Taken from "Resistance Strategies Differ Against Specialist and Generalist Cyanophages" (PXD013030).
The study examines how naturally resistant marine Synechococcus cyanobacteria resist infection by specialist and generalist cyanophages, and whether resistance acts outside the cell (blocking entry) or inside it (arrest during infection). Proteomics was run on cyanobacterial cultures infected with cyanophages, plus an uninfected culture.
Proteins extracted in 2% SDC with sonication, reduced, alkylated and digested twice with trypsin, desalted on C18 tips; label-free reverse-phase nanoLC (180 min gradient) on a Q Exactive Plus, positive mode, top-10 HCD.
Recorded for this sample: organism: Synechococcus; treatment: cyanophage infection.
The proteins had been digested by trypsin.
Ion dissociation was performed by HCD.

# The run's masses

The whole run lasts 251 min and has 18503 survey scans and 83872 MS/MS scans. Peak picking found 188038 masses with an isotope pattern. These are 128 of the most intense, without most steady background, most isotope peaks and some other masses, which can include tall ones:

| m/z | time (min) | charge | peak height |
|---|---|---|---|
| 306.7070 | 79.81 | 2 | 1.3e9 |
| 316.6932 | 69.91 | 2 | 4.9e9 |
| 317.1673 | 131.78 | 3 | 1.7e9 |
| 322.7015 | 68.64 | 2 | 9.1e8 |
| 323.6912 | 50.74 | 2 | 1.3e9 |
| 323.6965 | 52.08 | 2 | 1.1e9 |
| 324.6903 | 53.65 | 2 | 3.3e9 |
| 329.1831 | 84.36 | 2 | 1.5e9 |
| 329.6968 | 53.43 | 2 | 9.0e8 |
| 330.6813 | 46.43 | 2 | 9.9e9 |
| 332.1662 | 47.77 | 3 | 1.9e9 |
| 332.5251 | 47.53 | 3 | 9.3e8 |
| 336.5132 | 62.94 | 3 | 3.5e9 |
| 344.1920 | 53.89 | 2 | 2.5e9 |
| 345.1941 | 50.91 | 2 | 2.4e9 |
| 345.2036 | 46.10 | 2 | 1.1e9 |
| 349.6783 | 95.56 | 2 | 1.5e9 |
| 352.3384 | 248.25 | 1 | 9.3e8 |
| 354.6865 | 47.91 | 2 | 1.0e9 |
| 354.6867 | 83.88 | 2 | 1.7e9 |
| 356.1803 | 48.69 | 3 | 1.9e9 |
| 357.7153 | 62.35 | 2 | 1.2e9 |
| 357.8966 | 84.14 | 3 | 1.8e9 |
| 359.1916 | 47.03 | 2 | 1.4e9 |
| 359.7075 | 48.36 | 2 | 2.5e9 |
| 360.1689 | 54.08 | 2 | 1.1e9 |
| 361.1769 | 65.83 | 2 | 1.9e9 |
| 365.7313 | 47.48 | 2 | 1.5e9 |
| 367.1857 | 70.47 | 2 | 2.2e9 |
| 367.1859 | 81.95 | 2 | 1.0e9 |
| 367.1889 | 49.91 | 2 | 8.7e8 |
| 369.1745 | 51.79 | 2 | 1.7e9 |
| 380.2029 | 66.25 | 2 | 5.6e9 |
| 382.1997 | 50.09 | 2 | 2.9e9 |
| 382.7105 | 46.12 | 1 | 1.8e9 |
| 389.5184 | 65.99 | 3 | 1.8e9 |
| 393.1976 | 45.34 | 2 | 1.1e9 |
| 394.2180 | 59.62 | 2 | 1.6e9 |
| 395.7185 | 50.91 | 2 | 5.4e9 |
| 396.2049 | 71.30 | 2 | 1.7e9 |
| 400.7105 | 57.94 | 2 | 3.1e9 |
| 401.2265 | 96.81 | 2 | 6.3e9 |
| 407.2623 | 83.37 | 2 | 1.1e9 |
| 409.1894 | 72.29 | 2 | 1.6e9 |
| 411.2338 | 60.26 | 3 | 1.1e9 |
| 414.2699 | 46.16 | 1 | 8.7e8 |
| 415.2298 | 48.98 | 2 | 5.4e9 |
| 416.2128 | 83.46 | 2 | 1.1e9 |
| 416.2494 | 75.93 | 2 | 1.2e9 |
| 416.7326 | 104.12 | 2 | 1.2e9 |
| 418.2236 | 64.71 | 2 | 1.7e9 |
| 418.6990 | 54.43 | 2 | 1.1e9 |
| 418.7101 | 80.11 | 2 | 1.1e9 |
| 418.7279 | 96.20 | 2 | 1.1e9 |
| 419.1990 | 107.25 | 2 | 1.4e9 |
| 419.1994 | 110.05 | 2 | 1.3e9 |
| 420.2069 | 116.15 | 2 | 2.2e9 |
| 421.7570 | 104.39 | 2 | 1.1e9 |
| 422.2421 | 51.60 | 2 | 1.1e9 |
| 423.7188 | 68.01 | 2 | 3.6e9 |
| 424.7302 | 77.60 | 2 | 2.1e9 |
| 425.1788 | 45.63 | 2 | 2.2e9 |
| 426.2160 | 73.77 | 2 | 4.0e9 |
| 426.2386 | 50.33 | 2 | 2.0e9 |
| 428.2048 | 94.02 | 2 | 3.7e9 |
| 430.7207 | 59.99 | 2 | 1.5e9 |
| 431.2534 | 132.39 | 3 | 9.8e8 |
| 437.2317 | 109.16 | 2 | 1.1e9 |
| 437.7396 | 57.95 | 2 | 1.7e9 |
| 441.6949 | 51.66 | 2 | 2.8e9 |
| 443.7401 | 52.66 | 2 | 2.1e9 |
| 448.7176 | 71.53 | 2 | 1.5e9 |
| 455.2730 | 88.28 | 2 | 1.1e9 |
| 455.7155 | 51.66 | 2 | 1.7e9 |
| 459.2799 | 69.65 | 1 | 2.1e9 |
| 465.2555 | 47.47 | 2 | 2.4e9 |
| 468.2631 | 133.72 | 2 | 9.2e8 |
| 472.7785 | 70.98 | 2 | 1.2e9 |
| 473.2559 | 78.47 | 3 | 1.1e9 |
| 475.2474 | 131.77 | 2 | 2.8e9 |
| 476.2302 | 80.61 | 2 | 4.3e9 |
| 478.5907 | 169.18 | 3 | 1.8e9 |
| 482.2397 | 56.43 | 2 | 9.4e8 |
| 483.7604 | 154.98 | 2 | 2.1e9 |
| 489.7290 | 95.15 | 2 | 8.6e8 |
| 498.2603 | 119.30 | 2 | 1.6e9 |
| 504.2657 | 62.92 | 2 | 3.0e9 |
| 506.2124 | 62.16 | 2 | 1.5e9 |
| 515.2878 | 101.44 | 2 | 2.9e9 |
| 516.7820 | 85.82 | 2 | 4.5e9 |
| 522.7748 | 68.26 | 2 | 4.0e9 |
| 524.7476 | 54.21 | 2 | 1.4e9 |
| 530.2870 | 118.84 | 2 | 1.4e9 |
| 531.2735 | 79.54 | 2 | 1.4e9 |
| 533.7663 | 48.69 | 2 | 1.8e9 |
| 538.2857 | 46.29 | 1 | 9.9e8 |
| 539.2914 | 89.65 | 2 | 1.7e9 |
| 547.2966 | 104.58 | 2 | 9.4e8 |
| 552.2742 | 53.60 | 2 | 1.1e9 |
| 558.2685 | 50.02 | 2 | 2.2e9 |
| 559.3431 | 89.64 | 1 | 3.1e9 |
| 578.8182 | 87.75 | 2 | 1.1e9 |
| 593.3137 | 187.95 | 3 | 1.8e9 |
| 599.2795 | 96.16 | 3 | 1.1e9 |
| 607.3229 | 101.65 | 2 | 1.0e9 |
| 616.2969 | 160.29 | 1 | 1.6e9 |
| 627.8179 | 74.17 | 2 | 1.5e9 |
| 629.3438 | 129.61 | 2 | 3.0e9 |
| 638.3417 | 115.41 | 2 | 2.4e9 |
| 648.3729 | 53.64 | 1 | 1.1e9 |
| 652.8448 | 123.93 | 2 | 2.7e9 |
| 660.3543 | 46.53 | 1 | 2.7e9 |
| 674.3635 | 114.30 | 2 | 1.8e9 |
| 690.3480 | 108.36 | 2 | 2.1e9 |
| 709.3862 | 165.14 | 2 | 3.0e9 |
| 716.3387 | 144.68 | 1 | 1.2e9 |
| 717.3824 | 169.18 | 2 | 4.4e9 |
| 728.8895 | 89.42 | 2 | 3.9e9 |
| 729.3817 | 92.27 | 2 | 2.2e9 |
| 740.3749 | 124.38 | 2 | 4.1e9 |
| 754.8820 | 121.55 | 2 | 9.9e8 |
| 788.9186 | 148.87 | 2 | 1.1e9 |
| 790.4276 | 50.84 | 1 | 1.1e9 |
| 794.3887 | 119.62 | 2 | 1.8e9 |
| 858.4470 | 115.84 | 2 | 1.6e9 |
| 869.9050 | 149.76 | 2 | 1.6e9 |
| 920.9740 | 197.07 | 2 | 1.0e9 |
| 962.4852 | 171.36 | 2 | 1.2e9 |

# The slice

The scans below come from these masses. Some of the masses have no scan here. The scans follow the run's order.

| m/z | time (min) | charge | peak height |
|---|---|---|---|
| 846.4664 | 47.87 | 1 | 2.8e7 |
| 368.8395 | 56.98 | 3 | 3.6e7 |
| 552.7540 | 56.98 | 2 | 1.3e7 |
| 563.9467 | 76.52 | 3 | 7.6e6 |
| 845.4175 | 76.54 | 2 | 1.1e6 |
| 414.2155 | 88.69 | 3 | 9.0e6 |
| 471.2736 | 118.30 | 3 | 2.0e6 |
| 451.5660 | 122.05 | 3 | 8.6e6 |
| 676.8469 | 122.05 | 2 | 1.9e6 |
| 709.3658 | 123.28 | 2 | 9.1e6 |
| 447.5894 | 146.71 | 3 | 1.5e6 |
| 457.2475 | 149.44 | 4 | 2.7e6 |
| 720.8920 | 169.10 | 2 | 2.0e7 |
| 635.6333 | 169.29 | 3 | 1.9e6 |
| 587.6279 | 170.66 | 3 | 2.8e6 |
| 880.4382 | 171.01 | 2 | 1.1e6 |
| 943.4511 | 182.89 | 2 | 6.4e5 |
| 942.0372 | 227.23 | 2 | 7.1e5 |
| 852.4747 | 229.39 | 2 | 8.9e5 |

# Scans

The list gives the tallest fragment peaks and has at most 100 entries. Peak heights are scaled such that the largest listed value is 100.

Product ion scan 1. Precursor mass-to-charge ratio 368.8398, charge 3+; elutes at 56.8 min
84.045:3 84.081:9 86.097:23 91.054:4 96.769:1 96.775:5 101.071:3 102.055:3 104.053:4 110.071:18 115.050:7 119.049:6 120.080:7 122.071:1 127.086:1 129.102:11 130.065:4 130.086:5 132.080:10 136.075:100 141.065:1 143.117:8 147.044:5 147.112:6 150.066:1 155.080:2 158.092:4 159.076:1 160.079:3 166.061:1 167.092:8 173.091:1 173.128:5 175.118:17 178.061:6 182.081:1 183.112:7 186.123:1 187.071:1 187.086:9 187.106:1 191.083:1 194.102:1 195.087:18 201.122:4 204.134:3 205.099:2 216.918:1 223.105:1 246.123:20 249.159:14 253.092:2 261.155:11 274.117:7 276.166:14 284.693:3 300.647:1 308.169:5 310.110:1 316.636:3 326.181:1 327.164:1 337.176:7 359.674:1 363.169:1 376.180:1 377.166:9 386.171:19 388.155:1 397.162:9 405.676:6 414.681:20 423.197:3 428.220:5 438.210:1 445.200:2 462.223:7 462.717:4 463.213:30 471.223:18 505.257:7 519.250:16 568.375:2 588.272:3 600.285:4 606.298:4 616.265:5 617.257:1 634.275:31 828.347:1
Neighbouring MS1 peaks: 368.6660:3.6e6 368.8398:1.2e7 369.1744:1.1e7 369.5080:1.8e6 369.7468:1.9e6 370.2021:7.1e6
Proposed sequence: YLGHN(deam)GGETR
Estimated probability: 99%
Explained peaks: 84.045 immonium E-H2O; 86.097 immonium L/I; 102.055 immonium E; 110.071 immonium H; 115.050 internal-GG; 136.075 immonium Y; 158.092 y(1)-NH3+; 159.076 internal-GE-CO; 167.092 internal-GH-CO; 175.118 y(1)+; 187.071 internal-GE; 194.102 y(3)-H2O++; 195.087 internal-GH; 223.105 y(4)-NH3++; 249.159 a(2)+; 253.092 internal-HN(deam); 276.166 y(2)+; 308.169 internal-LGH; 310.110 internal-GHN(deam); 377.166 y(7)-H2O++; 386.171 y(7)++; 405.676 y(8)-H2O++; 414.681 y(8)++; 423.197 internal-LGHN(deam); 445.200 y(4)-NH3+; 462.223 y(4)+; 471.223 y(9)++; 519.250 y(5)+; 616.265 y(6)-H2O+; 617.257 y(6)-NH3+; 634.275 y(6)+; 828.347 y(8)+

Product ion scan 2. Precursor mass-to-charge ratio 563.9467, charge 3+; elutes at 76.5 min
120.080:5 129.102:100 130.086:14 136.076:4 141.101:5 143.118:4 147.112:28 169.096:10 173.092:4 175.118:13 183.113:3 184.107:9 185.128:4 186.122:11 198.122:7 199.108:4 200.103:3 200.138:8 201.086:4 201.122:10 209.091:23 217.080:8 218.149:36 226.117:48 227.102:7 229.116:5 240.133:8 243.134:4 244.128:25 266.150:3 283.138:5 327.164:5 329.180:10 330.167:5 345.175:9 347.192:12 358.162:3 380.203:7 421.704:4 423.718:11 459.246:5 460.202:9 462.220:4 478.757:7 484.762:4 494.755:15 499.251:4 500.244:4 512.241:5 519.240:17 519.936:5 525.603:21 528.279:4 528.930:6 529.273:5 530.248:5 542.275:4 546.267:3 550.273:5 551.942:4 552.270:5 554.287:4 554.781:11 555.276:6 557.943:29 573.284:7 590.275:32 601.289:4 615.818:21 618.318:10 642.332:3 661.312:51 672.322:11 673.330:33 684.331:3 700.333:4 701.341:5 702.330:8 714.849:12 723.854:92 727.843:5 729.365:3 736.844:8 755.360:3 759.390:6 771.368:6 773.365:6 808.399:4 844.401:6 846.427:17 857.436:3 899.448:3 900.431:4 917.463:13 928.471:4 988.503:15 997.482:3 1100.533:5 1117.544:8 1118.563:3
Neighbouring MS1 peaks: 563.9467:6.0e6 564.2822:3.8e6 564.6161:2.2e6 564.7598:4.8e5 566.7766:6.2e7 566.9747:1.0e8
Proposed sequence: DKTDIEAAK(cam)AAGDEAK
Estimated probability: 90%
Explained peaks: 129.102 y(1)-H2O+; 130.086 y(1)-NH3+; 147.112 y(1)+; 173.092 b(3)++; 200.103 internal-AAG; 200.138 y(2)-H2O+; 201.086 internal-EA; 201.122 y(2)-NH3+; 217.080 internal-TD; 218.149 y(2)+; 226.117 b(2)-H2O+; 227.102 b(2)-NH3+; 229.116 internal-DI; 243.134 internal-IE; 244.128 b(2)+; 327.164 b(3)-H2O+; 329.180 y(3)-H2O+; 330.167 y(3)-NH3+; 345.175 b(3)+; 347.192 y(3)+; 358.162 internal-DIE; 423.718 y(8)++; 460.202 b(4)+; 462.220 y(4)+; 494.755 y(10)++; 519.240 y(5)+; 525.603 y(15)+++; 550.273 y(11)-H2O++; 555.276 b(5)-H2O+; 557.943 prec-H2O+++; 573.284 b(5)+; 590.275 y(6)+; 615.818 y(12)++; 661.312 y(7)+; 672.322 b(13)++; 673.330 y(13)++; 702.330 b(6)+; 714.849 y(14)-H2O++; 723.854 y(14)++; 727.843 b(14)-H2O++; 736.844 b(14)++; 755.360 b(7)-H2O+; 773.365 b(7)+; 844.401 b(8)+; 846.427 y(8)+; 899.448 y(9)-H2O+; 900.431 y(9)-NH3+; 917.463 y(9)+; 988.503 y(10)+; 1117.544 y(11)+

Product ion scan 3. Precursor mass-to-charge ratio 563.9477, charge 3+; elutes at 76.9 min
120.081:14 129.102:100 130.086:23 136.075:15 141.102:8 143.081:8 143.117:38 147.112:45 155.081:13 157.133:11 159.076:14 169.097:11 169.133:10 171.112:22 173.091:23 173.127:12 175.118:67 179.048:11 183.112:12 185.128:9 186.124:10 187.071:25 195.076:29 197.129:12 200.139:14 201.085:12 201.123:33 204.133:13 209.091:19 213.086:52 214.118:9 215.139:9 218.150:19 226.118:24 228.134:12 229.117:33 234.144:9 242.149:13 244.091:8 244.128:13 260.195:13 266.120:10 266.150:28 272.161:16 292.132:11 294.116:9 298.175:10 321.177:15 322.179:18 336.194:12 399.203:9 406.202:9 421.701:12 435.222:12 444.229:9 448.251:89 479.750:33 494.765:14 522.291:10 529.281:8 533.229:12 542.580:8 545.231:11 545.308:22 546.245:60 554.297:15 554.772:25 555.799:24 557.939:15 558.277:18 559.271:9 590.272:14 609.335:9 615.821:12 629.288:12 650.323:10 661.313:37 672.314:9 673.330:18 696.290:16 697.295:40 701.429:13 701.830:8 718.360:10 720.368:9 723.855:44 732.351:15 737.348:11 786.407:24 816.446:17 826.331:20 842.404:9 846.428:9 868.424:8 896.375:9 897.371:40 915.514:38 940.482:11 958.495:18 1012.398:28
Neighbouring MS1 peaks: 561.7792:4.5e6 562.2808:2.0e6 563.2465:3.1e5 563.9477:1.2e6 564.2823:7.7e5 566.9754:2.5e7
The same precursor as scan 2 and at about the same time. Shared peaks include scan 2's y(1)+, y(2)+, y(6)+, y(7)+, y(8)+, y(12)++, y(13)++ and y(14)++.
Proposed sequence: DKTDIEAAK(cam)AAGDEAK
Estimated probability: 90%
Explained peaks: 129.102 y(1)-H2O+; 130.086 y(1)-NH3+; 147.112 y(1)+; 173.091 b(3)++; 200.139 y(2)-H2O+; 201.123 y(2)-NH3+; 218.150 y(2)+; 226.118 b(2)-H2O+; 244.128 b(2)+; 557.939 prec-H2O+++; 558.277 prec-H2O+++ isotope; 559.271 y(11)++; 590.272 y(6)+; 615.821 y(12)++; 661.313 y(7)+; 673.330 y(13)++; 723.855 y(14)++; 846.428 y(8)+

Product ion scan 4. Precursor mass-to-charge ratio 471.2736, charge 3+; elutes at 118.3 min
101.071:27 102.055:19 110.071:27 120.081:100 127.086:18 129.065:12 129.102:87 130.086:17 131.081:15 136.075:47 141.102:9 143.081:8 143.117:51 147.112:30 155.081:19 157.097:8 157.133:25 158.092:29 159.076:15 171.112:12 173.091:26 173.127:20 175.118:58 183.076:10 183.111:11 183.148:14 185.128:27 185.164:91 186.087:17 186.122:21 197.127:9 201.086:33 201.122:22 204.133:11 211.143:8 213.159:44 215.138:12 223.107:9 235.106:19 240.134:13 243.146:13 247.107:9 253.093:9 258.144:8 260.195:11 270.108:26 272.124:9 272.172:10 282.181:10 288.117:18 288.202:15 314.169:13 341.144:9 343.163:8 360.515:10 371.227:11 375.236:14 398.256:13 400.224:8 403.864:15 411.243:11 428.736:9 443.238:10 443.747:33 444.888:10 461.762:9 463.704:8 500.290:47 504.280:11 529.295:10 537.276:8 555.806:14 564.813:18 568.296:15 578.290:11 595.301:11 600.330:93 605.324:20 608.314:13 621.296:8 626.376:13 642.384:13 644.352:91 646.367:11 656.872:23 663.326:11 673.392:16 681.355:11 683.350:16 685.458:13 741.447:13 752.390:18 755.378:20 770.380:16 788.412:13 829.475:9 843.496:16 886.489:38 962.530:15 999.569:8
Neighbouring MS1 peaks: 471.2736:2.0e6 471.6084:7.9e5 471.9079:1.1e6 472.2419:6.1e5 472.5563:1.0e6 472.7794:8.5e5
Proposed sequence: VLAEIGGKPMIQR
Estimated probability: 99%
Explained peaks: 101.071 immonium Q; 102.055 immonium E; 158.092 y(1)-NH3+; 175.118 y(1)+; 185.164 a(2)+; 213.159 b(2)+; 243.146 internal-GGK; 314.169 y(5)-NH3++; 443.747 y(8)++; 500.290 y(9)++; 555.806 y(10)-H2O++; 564.813 y(10)++; 600.330 y(11)++; 644.352 y(5)+; 656.872 y(12)++; 829.475 y(7)+; 886.489 y(8)+; 999.569 y(9)+

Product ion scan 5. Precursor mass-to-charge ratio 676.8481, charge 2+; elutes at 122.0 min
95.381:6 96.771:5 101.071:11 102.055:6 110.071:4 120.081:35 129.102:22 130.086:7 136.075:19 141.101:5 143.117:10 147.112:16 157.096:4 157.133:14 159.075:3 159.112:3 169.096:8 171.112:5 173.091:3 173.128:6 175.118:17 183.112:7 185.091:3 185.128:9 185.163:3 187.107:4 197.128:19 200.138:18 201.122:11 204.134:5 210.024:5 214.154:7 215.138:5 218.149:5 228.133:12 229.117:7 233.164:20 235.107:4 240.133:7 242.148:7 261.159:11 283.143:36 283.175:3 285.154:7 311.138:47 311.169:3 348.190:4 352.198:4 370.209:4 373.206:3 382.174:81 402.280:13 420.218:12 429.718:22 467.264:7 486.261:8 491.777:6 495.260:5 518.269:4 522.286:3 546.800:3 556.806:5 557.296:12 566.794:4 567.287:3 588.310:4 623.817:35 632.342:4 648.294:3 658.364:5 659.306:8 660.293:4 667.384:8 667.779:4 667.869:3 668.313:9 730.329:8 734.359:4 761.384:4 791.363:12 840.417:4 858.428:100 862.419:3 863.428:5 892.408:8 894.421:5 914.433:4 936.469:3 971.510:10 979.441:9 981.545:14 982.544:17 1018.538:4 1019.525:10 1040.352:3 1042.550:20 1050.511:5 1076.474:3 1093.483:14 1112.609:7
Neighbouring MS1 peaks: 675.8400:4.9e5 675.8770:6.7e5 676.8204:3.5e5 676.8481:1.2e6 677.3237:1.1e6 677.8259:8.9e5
Proposed sequence: FYALPEDDVRK
Estimated probability: 99%
Explained peaks: 102.055 immonium E; 120.081 immonium F; 129.102 y(1)-H2O+; 130.086 y(1)-NH3+; 136.075 immonium Y; 147.112 y(1)+; 157.133 internal-AL-CO; 185.128 internal-AL; 235.107 internal-YA; 283.143 a(2)+; 311.138 b(2)+; 348.190 internal-YAL; 382.174 b(3)+; 402.280 y(3)+; 429.718 y(7)++; 467.264 a(4)+; 486.261 y(8)++; 495.260 b(4)+; 632.342 y(5)+; 761.384 y(6)+; 840.417 y(7)-H2O+; 858.428 y(7)+; 971.510 y(8)+; 1042.550 y(9)+
Likely also present: LFNSTGSEGQWK (2+, m/z 677.32): 261.159 b(2)+; 518.269 y(4)+; 791.363 y(7)+; 892.408 y(8)+; 979.441 y(9)+; 1093.483 y(10)+

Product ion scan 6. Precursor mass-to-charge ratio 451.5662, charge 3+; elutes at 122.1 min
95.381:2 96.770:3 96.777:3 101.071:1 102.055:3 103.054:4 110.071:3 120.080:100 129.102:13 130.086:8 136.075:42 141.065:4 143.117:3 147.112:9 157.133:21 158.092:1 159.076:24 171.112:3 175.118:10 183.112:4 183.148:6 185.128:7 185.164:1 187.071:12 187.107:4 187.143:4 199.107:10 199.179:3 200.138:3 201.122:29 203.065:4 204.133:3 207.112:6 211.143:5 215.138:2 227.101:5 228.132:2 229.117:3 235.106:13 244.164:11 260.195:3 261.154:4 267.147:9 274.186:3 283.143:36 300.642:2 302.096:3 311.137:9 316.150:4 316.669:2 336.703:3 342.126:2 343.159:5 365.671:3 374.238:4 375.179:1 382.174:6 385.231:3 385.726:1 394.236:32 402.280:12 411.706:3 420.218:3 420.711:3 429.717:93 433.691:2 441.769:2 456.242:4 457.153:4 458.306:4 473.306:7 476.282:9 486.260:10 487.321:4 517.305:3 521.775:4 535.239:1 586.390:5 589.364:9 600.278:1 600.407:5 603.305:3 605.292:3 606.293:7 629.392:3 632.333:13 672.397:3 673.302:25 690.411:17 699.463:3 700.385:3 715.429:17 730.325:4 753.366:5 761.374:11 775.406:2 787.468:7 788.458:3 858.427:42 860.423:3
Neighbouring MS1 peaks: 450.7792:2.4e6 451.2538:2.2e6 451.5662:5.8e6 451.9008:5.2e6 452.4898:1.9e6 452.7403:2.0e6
The same neutral mass as scan 5, in a different charge state and at about the same time. Recurring here: scan 5's b(3)+, y(1)+, y(3)+, y(5)+, y(6)+, y(7)+, y(7)++ and y(8)++.
Proposed sequence: FYALPEDDVRK
Estimated probability: 99%
Explained peaks: 102.055 immonium E; 120.080 immonium F; 129.102 y(1)-H2O+; 130.086 y(1)-NH3+; 136.075 immonium Y; 147.112 y(1)+; 157.133 internal-AL-CO; 183.148 internal-LP-CO; 185.128 internal-AL; 199.107 internal-PE-CO; 207.112 internal-YA-CO; 211.143 internal-LP; 227.101 internal-PE; 235.106 internal-YA; 283.143 a(2)+; 311.137 b(2)+; 316.669 y(5)++; 342.126 internal-PED; 382.174 b(3)+; 402.280 y(3)+; 420.711 y(7)-H2O++; 429.717 y(7)++; 457.153 internal-PEDD; 486.260 y(8)++; 517.305 y(4)+; 521.775 y(9)++; 603.305 y(10)++; 632.333 y(5)+; 761.374 y(6)+; 858.427 y(7)+

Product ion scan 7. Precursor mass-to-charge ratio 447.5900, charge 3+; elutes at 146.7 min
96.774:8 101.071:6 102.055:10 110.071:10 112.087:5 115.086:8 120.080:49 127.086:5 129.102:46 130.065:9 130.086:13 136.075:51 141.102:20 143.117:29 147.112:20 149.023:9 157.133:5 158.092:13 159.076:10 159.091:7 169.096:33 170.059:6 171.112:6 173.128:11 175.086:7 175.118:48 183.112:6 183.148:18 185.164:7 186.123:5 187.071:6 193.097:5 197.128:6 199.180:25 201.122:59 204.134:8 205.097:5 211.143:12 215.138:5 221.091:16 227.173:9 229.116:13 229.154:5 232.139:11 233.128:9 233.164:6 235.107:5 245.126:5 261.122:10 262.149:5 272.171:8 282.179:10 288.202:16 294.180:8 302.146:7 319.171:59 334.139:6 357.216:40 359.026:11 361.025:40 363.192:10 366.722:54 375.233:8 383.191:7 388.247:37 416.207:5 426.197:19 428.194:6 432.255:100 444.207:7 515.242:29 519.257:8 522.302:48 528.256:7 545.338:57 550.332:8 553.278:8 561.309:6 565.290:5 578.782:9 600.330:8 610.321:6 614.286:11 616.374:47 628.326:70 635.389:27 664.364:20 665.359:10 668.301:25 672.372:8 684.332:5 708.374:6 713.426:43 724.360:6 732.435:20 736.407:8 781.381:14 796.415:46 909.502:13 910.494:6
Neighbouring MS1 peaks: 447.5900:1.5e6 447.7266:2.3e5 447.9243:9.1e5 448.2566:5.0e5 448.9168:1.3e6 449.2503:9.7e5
Proposed sequence: KAEN(deam)ALPAILSGR
Estimated probability: 95%
Explained peaks: 102.055 immonium E; 112.087 immonium R-NH3; 158.092 y(1)-NH3+; 175.118 y(1)+; 183.112 b(2)-NH3+; 232.139 y(2)+; 282.179 internal-ALP; 302.146 y(3)-NH3+; 319.171 y(3)+; 357.216 y(7)++; 363.192 b(7)++; 426.197 b(4)-H2O+; 432.255 y(4)+; 444.207 b(4)+; 515.242 b(5)+; 545.338 y(5)+; 600.330 a(6)+; 610.321 b(6)-H2O+; 616.374 y(6)+; 628.326 b(6)+; 713.426 y(7)+; 796.415 b(8)+; 909.502 b(9)+

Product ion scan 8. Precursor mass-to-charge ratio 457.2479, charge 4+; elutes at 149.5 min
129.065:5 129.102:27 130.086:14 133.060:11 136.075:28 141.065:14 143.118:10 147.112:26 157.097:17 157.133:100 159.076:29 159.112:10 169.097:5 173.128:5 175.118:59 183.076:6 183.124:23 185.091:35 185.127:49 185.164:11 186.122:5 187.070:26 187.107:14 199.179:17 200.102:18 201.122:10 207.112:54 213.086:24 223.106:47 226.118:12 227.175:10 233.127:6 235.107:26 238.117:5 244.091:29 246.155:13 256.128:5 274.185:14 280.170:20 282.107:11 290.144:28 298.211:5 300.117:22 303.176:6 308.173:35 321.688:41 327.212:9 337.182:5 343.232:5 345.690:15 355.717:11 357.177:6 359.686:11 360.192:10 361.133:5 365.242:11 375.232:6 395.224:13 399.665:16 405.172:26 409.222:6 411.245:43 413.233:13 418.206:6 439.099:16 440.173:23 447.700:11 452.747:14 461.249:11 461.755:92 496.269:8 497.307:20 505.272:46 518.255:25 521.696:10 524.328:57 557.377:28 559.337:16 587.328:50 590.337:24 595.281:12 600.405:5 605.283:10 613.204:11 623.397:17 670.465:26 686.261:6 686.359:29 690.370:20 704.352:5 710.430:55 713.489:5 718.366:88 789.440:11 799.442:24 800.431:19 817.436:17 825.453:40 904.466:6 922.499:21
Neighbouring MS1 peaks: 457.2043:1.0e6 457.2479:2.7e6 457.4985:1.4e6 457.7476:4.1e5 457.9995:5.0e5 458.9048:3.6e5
Proposed sequence: LGRPYMVSPDSVLHVR
Estimated probability: 99%
Explained peaks: 136.075 immonium Y; 143.118 a(2)+; 175.118 y(1)+; 274.185 y(2)+; 282.107 internal-SPD-H2O; 300.117 internal-SPD; 308.173 y(8)+++; 327.212 b(3)+; 337.182 y(9)+++; 355.717 y(6)++; 359.686 b(6)++; 409.222 b(7)++; 411.245 y(3)+; 413.233 y(7)++; 452.747 prec-H2O++++; 461.755 y(8)++; 496.269 y(9)-H2O++; 505.272 y(9)++; 524.328 y(4)+; 587.328 b(5)+; 623.397 y(5)+; 690.370 a(6)+; 710.430 y(6)+; 718.366 b(6)+; 789.440 a(7)+; 817.436 b(7)+; 825.453 y(7)+; 904.466 b(8)+; 922.499 y(8)+

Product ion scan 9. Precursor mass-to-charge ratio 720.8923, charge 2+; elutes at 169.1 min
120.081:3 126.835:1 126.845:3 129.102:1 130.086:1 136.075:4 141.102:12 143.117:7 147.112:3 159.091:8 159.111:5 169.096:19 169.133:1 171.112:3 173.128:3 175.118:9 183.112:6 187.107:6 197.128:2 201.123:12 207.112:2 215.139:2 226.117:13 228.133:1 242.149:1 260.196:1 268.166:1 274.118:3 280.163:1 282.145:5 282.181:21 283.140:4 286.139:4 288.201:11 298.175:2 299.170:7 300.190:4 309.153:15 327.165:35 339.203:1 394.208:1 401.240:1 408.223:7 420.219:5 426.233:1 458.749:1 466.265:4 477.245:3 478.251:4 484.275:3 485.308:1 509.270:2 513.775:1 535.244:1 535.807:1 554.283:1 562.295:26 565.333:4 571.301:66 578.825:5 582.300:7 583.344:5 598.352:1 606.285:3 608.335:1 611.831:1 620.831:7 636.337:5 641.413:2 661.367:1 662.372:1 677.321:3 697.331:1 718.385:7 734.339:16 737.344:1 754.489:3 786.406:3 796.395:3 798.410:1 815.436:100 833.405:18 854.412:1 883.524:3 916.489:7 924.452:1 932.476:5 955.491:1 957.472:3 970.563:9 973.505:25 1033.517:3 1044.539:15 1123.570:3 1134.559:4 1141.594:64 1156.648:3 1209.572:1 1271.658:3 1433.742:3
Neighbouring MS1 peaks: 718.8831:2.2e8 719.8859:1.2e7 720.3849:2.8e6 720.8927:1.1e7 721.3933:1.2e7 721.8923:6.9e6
Proposed sequence: LSVPAGTPGPFEIR
Estimated probability: 99%
Explained peaks: 120.081 immonium F; 141.102 internal-PA-CO; 159.111 internal-SV-CO; 169.096 internal-PA; 169.133 internal-VP-CO; 173.128 a(2)+; 175.118 y(1)+; 183.112 b(2)-H2O+; 187.107 internal-SV; 197.128 internal-VP; 201.123 b(2)+; 226.117 internal-PAG; 268.166 internal-VPA; 282.181 b(3)-H2O+; 288.201 y(2)+; 300.190 b(3)+; 327.165 internal-PAGT; 408.223 y(7)++; 458.749 y(8)++; 478.251 y(9)-H2O++; 513.775 y(10)-H2O++; 562.295 y(11)-H2O++; 571.301 y(11)++; 608.335 b(7)-H2O+; 611.831 y(12)-H2O++; 620.831 y(12)++; 661.367 y(5)+; 718.385 y(6)+; 798.410 y(7)-NH3+; 815.436 y(7)+; 916.489 y(8)+; 955.491 y(9)-H2O+; 973.505 y(9)+; 1044.539 y(10)+; 1141.594 y(11)+
Likely also present: GLDWSELRPQLK (2+, m/z 721.39): 147.112 y(1)+; 171.112 b(2)+; 260.196 y(2)+; 286.139 b(3)+; 485.308 y(4)+; 754.489 y(6)+; 957.472 b(8)+; 970.563 y(8)+; 1156.648 y(9)+

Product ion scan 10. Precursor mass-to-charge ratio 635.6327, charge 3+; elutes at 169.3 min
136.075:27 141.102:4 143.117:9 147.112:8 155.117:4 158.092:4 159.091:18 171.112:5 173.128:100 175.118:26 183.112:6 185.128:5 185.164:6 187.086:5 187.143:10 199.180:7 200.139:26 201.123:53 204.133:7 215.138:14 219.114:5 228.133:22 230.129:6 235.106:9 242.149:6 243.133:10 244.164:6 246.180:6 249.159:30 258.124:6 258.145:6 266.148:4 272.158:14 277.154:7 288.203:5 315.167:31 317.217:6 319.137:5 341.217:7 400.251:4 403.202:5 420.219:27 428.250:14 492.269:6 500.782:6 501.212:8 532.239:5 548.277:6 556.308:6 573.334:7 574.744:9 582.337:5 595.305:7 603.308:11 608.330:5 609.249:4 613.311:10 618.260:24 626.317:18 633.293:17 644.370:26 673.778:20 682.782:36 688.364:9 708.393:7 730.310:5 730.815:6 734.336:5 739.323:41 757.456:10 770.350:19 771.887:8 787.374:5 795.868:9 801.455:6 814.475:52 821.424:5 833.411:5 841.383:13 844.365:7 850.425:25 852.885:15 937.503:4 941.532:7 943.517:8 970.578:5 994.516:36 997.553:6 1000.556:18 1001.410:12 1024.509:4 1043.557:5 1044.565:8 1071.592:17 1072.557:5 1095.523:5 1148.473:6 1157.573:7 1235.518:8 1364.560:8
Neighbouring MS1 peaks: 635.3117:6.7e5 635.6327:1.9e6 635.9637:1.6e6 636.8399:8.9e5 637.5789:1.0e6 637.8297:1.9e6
Proposed sequence: SINLIESFC(cam)AHTENNR
Estimated probability: 99%
Explained peaks: 158.092 y(1)-NH3+; 173.128 a(2)+; 175.118 y(1)+; 183.112 b(2)-H2O+; 200.139 internal-IN-CO; 201.123 b(2)+; 215.138 internal-IE-CO; 228.133 internal-IN; 235.106 internal-SF; 243.133 internal-IE; 315.167 b(3)+; 341.217 internal-INL; 400.251 a(4)+; 403.202 y(3)+; 428.250 b(4)+; 501.212 y(8)++; 532.239 y(4)+; 574.744 y(9)++; 609.249 y(10)-H2O++; 618.260 y(10)++; 633.293 y(5)+; 673.778 y(11)-H2O++; 682.782 y(11)++; 730.310 y(12)-H2O++; 730.815 y(12)-NH3++; 739.323 y(12)++; 770.350 y(6)+; 795.868 y(13)++; 841.383 y(7)+; 844.365 y(14)-NH3++; 852.885 y(14)++; 1001.410 y(8)+; 1148.473 y(9)+; 1235.518 y(10)+; 1364.560 y(11)+
Likely also present: LYGTQLFSDVK (2+, m/z 635.84): 147.112 y(1)+; 246.180 y(2)+; 277.154 b(2)+; 595.305 y(5)+; 708.393 y(6)+; 994.516 y(9)+; 1157.573 y(10)+

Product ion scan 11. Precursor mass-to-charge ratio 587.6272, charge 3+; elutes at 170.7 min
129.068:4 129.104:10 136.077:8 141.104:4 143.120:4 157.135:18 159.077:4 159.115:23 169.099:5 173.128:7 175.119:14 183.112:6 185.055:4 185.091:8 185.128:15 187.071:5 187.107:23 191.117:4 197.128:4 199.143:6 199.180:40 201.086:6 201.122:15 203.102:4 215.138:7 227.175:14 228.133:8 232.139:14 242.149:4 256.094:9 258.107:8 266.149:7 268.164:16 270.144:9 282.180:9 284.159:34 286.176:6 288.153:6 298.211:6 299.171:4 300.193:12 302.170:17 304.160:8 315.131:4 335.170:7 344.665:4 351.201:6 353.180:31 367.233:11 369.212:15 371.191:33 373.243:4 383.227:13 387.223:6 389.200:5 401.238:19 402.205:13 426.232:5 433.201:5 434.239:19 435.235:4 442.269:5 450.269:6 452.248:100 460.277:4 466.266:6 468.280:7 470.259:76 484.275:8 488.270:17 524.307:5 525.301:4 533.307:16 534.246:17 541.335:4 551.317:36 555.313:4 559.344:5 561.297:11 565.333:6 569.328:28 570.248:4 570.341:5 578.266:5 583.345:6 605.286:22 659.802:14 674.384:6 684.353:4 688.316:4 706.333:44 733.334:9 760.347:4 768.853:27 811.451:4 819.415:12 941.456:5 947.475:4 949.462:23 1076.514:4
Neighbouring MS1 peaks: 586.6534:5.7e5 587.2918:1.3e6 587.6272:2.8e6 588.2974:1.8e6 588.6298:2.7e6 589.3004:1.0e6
Proposed sequence: ALLGEAEEQITATEER via the M+1 peak
Estimated probability: 99%
Explained peaks: 157.135 a(2)+; 175.119 y(1)+; 185.128 b(2)+; 298.211 b(3)+; 304.160 y(2)+; 344.665 y(6)-H2O++; 433.201 y(3)+; 466.266 b(5)-H2O+; 484.275 b(5)+; 534.246 y(4)+; 555.313 b(6)+; 605.286 y(5)+; 684.353 b(7)+; 688.316 y(6)-H2O+; 706.333 y(6)+; 819.415 y(7)+; 941.456 b(9)+; 947.475 y(8)+; 1076.514 y(9)+

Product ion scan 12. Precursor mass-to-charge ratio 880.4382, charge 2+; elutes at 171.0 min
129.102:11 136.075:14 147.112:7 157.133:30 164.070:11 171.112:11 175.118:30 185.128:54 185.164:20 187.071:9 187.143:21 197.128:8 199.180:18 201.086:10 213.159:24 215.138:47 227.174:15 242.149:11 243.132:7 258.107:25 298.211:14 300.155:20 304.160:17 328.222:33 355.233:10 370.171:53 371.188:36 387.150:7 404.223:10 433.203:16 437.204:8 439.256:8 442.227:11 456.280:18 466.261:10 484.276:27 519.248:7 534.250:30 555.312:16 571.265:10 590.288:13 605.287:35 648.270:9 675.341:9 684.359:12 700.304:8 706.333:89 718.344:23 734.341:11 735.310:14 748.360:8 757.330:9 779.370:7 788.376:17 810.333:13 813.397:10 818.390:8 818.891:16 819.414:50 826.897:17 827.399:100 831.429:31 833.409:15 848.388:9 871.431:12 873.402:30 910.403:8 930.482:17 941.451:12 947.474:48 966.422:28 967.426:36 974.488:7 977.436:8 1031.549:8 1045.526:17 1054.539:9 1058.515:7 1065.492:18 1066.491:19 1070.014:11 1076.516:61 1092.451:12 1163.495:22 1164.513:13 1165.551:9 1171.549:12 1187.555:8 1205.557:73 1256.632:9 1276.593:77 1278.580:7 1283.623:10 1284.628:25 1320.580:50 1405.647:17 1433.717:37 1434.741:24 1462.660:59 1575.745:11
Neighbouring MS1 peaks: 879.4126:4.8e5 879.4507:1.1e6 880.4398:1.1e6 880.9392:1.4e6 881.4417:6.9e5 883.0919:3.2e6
Proposed sequence: ALLGEAEEQITATEER
Estimated probability: 99%
Explained peaks: 157.133 a(2)+; 171.112 internal-LG; 175.118 y(1)+; 185.128 b(2)+; 187.071 internal-GE; 199.180 internal-LL-CO; 201.086 internal-EA; 227.174 internal-LL; 242.149 internal-QI; 258.107 internal-EQ; 298.211 b(3)+; 300.155 internal-LGE; 304.160 y(2)+; 355.233 b(4)+; 387.150 internal-EEQ; 433.203 y(3)+; 456.280 a(5)+; 466.261 b(5)-H2O+; 484.276 b(5)+; 534.250 y(4)+; 555.312 b(6)+; 605.287 y(5)+; 684.359 b(7)+; 706.333 y(6)+; 779.370 y(14)-H2O++; 788.376 y(14)++; 813.397 b(8)+; 819.414 y(7)+; 871.431 prec-H2O++; 941.451 b(9)+; 947.474 y(8)+; 1054.539 b(10)+; 1058.515 y(9)-H2O+; 1076.516 y(9)+; 1187.555 y(10)-H2O+; 1205.557 y(10)+; 1276.593 y(11)+; 1405.647 y(12)+; 1462.660 y(13)+; 1575.745 y(14)+
Likely also present: TLLIDC(cam)DVIQADAGTR (2+, m/z 880.94): 215.138 b(2)+; 328.222 b(3)+; 404.223 y(4)+; 519.248 y(5)+; 590.288 y(6)+; 718.344 y(7)+; 831.429 y(8)+; 1045.526 y(10)+; 1320.580 y(12)+

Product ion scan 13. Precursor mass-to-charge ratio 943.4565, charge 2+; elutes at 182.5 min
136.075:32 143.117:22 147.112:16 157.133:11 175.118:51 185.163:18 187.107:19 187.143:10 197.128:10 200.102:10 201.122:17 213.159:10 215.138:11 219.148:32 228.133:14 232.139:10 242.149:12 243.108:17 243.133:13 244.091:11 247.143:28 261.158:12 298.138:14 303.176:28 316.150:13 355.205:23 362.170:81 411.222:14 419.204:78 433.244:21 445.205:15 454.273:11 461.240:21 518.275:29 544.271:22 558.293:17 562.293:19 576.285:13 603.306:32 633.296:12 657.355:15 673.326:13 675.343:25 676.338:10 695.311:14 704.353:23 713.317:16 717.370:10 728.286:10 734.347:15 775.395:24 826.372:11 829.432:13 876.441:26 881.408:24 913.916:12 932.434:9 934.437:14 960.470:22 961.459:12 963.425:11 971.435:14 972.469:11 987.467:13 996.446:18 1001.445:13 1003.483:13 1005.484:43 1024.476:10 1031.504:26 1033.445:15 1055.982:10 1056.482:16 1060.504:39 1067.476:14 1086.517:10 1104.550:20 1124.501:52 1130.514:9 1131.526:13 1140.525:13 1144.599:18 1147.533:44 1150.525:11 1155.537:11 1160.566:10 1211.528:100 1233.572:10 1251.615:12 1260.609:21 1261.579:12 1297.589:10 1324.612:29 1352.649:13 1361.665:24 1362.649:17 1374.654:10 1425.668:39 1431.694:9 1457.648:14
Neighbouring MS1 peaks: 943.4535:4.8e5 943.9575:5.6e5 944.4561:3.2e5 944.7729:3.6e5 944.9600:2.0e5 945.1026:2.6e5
Proposed sequence: FVDVTISGADFTDVPM(ox)R
Estimated probability: 99%
Explained peaks: 175.118 y(1)+; 219.148 a(2)+; 244.091 internal-GAD; 247.143 b(2)+; 298.138 internal-DVT-H2O; 316.150 internal-DVT; 355.205 y(3)-CH4SO+; 362.170 b(3)+; 419.204 y(3)+; 433.244 a(4)+; 454.273 y(4)-CH4SO+; 461.240 b(4)+; 518.275 y(4)+; 544.271 b(5)-H2O+; 562.293 b(5)+; 633.296 y(5)+; 657.355 b(6)-H2O+; 734.347 y(6)+; 881.408 y(7)+; 934.437 prec-H2O++; 987.467 b(10)-H2O+; 996.446 y(8)+; 1003.483 y(9)-CH4SO+; 1005.484 b(10)+; 1060.504 y(10)-CH4SO+; 1067.476 y(9)+; 1124.501 y(10)+; 1147.533 y(11)-CH4SO+; 1211.528 y(11)+; 1260.609 y(12)-CH4SO+; 1324.612 y(12)+; 1361.665 y(13)-CH4SO+; 1425.668 y(13)+

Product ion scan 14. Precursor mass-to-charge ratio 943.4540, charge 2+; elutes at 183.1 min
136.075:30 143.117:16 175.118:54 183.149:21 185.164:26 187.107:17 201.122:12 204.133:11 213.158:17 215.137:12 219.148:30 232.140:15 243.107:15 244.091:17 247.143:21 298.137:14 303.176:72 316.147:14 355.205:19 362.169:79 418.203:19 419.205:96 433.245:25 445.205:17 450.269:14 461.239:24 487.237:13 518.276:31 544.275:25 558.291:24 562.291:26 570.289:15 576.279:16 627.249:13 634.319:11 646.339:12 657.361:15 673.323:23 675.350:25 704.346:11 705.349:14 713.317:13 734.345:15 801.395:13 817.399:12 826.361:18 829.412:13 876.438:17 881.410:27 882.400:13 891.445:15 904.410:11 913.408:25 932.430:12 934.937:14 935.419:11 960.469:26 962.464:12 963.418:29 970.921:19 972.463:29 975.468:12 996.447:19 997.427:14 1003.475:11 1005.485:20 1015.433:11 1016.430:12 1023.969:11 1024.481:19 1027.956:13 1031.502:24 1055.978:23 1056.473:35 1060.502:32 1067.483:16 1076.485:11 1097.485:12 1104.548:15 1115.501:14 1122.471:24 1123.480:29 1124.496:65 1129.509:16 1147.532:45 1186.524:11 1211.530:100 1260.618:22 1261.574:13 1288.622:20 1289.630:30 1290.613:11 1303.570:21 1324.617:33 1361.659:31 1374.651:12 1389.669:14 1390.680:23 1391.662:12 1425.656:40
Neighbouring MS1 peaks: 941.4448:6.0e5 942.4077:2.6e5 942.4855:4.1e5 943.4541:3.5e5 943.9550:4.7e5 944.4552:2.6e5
Same precursor as scan 13. Shared peaks include that scan's y(6)+, y(7)+, y(8)+, y(9)+, y(10)+, y(11)+, y(12)+ and y(13)+.
Proposed sequence: FVDVTISGADFTDVPM(ox)R
Estimated probability: 99%
Explained peaks: 175.118 y(1)+; 219.148 a(2)+; 244.091 internal-GAD; 247.143 b(2)+; 298.137 internal-DVT-H2O; 316.147 internal-DVT; 355.205 y(3)-CH4SO+; 362.169 b(3)+; 419.205 y(3)+; 433.245 a(4)+; 461.239 b(4)+; 518.276 y(4)+; 544.275 b(5)-H2O+; 562.291 b(5)+; 657.361 b(6)-H2O+; 734.345 y(6)+; 881.410 y(7)+; 934.937 prec-NH3++; 996.447 y(8)+; 1003.475 y(9)-CH4SO+; 1005.485 b(10)+; 1060.502 y(10)-CH4SO+; 1067.483 y(9)+; 1124.496 y(10)+; 1147.532 y(11)-CH4SO+; 1211.530 y(11)+; 1260.618 y(12)-CH4SO+; 1324.617 y(12)+; 1361.659 y(13)-CH4SO+; 1425.656 y(13)+

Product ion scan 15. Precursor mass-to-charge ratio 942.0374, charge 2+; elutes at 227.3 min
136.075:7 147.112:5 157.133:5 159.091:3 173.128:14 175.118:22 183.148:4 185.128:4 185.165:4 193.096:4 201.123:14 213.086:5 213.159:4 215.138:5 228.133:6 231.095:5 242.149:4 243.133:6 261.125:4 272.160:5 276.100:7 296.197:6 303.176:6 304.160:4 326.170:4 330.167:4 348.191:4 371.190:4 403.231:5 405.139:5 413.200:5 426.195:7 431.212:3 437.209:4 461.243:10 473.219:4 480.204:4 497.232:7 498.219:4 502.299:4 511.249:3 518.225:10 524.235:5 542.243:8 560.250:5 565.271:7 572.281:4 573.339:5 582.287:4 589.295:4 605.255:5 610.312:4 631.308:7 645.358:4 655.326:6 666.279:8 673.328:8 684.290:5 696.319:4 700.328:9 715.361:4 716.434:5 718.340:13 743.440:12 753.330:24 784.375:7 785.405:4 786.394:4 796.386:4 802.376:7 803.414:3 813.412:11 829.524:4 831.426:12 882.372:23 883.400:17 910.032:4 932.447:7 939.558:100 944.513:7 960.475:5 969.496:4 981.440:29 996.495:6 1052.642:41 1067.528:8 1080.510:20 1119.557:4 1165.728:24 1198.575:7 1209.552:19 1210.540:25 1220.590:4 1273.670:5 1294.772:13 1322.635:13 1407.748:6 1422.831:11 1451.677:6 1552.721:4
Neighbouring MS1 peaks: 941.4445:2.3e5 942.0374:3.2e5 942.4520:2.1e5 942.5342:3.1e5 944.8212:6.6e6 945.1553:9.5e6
Proposed sequence: LSLM(ox)QEILPVGLAVVER
Estimated probability: 99%
Explained peaks: 173.128 a(2)+; 175.118 y(1)+; 201.123 b(2)+; 242.149 internal-GLA; 296.197 b(3)-H2O+; 304.160 y(2)+; 371.190 internal-QEI; 403.231 y(3)+; 461.243 b(4)+; 502.299 y(4)+; 518.225 internal-LM(ox)QE; 572.281 b(5)-NH3+; 573.339 y(5)+; 589.295 b(5)+; 700.328 b(6)-H2O+; 718.340 b(6)+; 743.440 y(7)+; 813.412 b(7)-H2O+; 831.426 b(7)+; 910.032 prec-CH4SO++; 939.558 y(9)+; 944.513 b(8)+; 1052.642 y(10)+; 1165.728 y(11)+; 1294.772 y(12)+; 1422.831 y(13)+

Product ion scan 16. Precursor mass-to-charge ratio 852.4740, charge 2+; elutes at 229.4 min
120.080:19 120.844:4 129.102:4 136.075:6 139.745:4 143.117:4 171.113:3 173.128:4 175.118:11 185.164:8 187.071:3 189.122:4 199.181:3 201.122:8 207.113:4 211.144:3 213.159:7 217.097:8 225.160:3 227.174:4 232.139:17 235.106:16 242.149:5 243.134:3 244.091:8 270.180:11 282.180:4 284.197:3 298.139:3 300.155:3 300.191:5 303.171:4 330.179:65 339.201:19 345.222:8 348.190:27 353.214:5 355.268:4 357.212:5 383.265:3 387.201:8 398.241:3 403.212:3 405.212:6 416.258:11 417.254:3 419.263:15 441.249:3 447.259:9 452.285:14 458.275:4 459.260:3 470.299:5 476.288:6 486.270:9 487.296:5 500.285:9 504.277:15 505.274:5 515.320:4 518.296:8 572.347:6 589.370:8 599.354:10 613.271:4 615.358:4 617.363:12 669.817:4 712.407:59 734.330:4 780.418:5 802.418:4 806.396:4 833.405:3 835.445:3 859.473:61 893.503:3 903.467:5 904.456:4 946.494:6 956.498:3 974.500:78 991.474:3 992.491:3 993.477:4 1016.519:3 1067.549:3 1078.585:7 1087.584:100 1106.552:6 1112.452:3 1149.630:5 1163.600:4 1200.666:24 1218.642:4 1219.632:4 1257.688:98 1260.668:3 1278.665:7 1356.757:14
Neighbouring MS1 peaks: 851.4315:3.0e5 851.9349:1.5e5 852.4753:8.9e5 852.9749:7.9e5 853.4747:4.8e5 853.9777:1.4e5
Proposed sequence: FSLVGIIDFPQAAIGR
Estimated probability: 99%
Explained peaks: 120.080 immonium F; 143.117 internal-GI-CO; 171.113 internal-GI; 173.128 internal-SL-CO; 175.118 y(1)+; 185.164 internal-LV-CO; 199.181 internal-II-CO; 201.122 internal-SL; 207.113 a(2)+; 213.159 internal-LV; 217.097 b(2)-H2O+; 227.174 internal-II; 232.139 y(2)+; 235.106 b(2)+; 242.149 internal-AIG; 270.180 internal-LVG; 282.180 internal-SLV-H2O; 284.197 internal-GII; 300.191 internal-SLV; 330.179 b(3)-H2O+; 345.222 y(3)+; 348.190 b(3)+; 357.212 internal-SLVG; 383.265 internal-LVGI; 416.258 y(4)+; 419.263 a(4)+; 447.259 b(4)+; 486.270 b(5)-H2O+; 487.296 y(5)+; 504.277 b(5)+; 589.370 a(6)+; 599.354 b(6)-H2O+; 615.358 y(6)+; 617.363 b(6)+; 712.407 y(7)+; 859.473 y(8)+; 956.498 y(9)-H2O+; 974.500 y(9)+; 1087.584 y(10)+; 1200.666 y(11)+; 1257.688 y(12)+; 1356.757 y(13)+

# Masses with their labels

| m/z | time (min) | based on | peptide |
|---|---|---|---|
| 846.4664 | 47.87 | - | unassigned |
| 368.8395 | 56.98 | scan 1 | YLGHN(deam)GGETR |
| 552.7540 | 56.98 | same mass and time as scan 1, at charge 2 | YLGHN(deam)GGETR |
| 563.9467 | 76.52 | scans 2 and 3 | DKTDIEAAK(cam)AAGDEAK |
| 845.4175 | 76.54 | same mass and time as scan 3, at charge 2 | DKTDIEAAK(cam)AAGDEAK |
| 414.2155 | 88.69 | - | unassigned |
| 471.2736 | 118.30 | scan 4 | VLAEIGGKPMIQR |
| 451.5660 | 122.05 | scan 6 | FYALPEDDVRK |
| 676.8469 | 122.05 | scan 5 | FYALPEDDVRK |
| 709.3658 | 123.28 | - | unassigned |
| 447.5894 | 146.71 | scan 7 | KAEN(deam)ALPAILSGR |
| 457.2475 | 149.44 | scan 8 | LGRPYMVSPDSVLHVR |
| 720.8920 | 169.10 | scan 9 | LSVPAGTPGPFEIR |
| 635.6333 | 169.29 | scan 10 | SINLIESFC(cam)AHTENNR |
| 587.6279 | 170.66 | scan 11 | ALLGEAEEQITATEER via the M+1 peak |
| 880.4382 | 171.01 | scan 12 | ALLGEAEEQITATEER |
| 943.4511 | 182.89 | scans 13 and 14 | FVDVTISGADFTDVPM(ox)R |
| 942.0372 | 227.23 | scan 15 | LSLM(ox)QEILPVGLAVVER |
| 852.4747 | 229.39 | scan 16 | FSLVGIIDFPQAAIGR |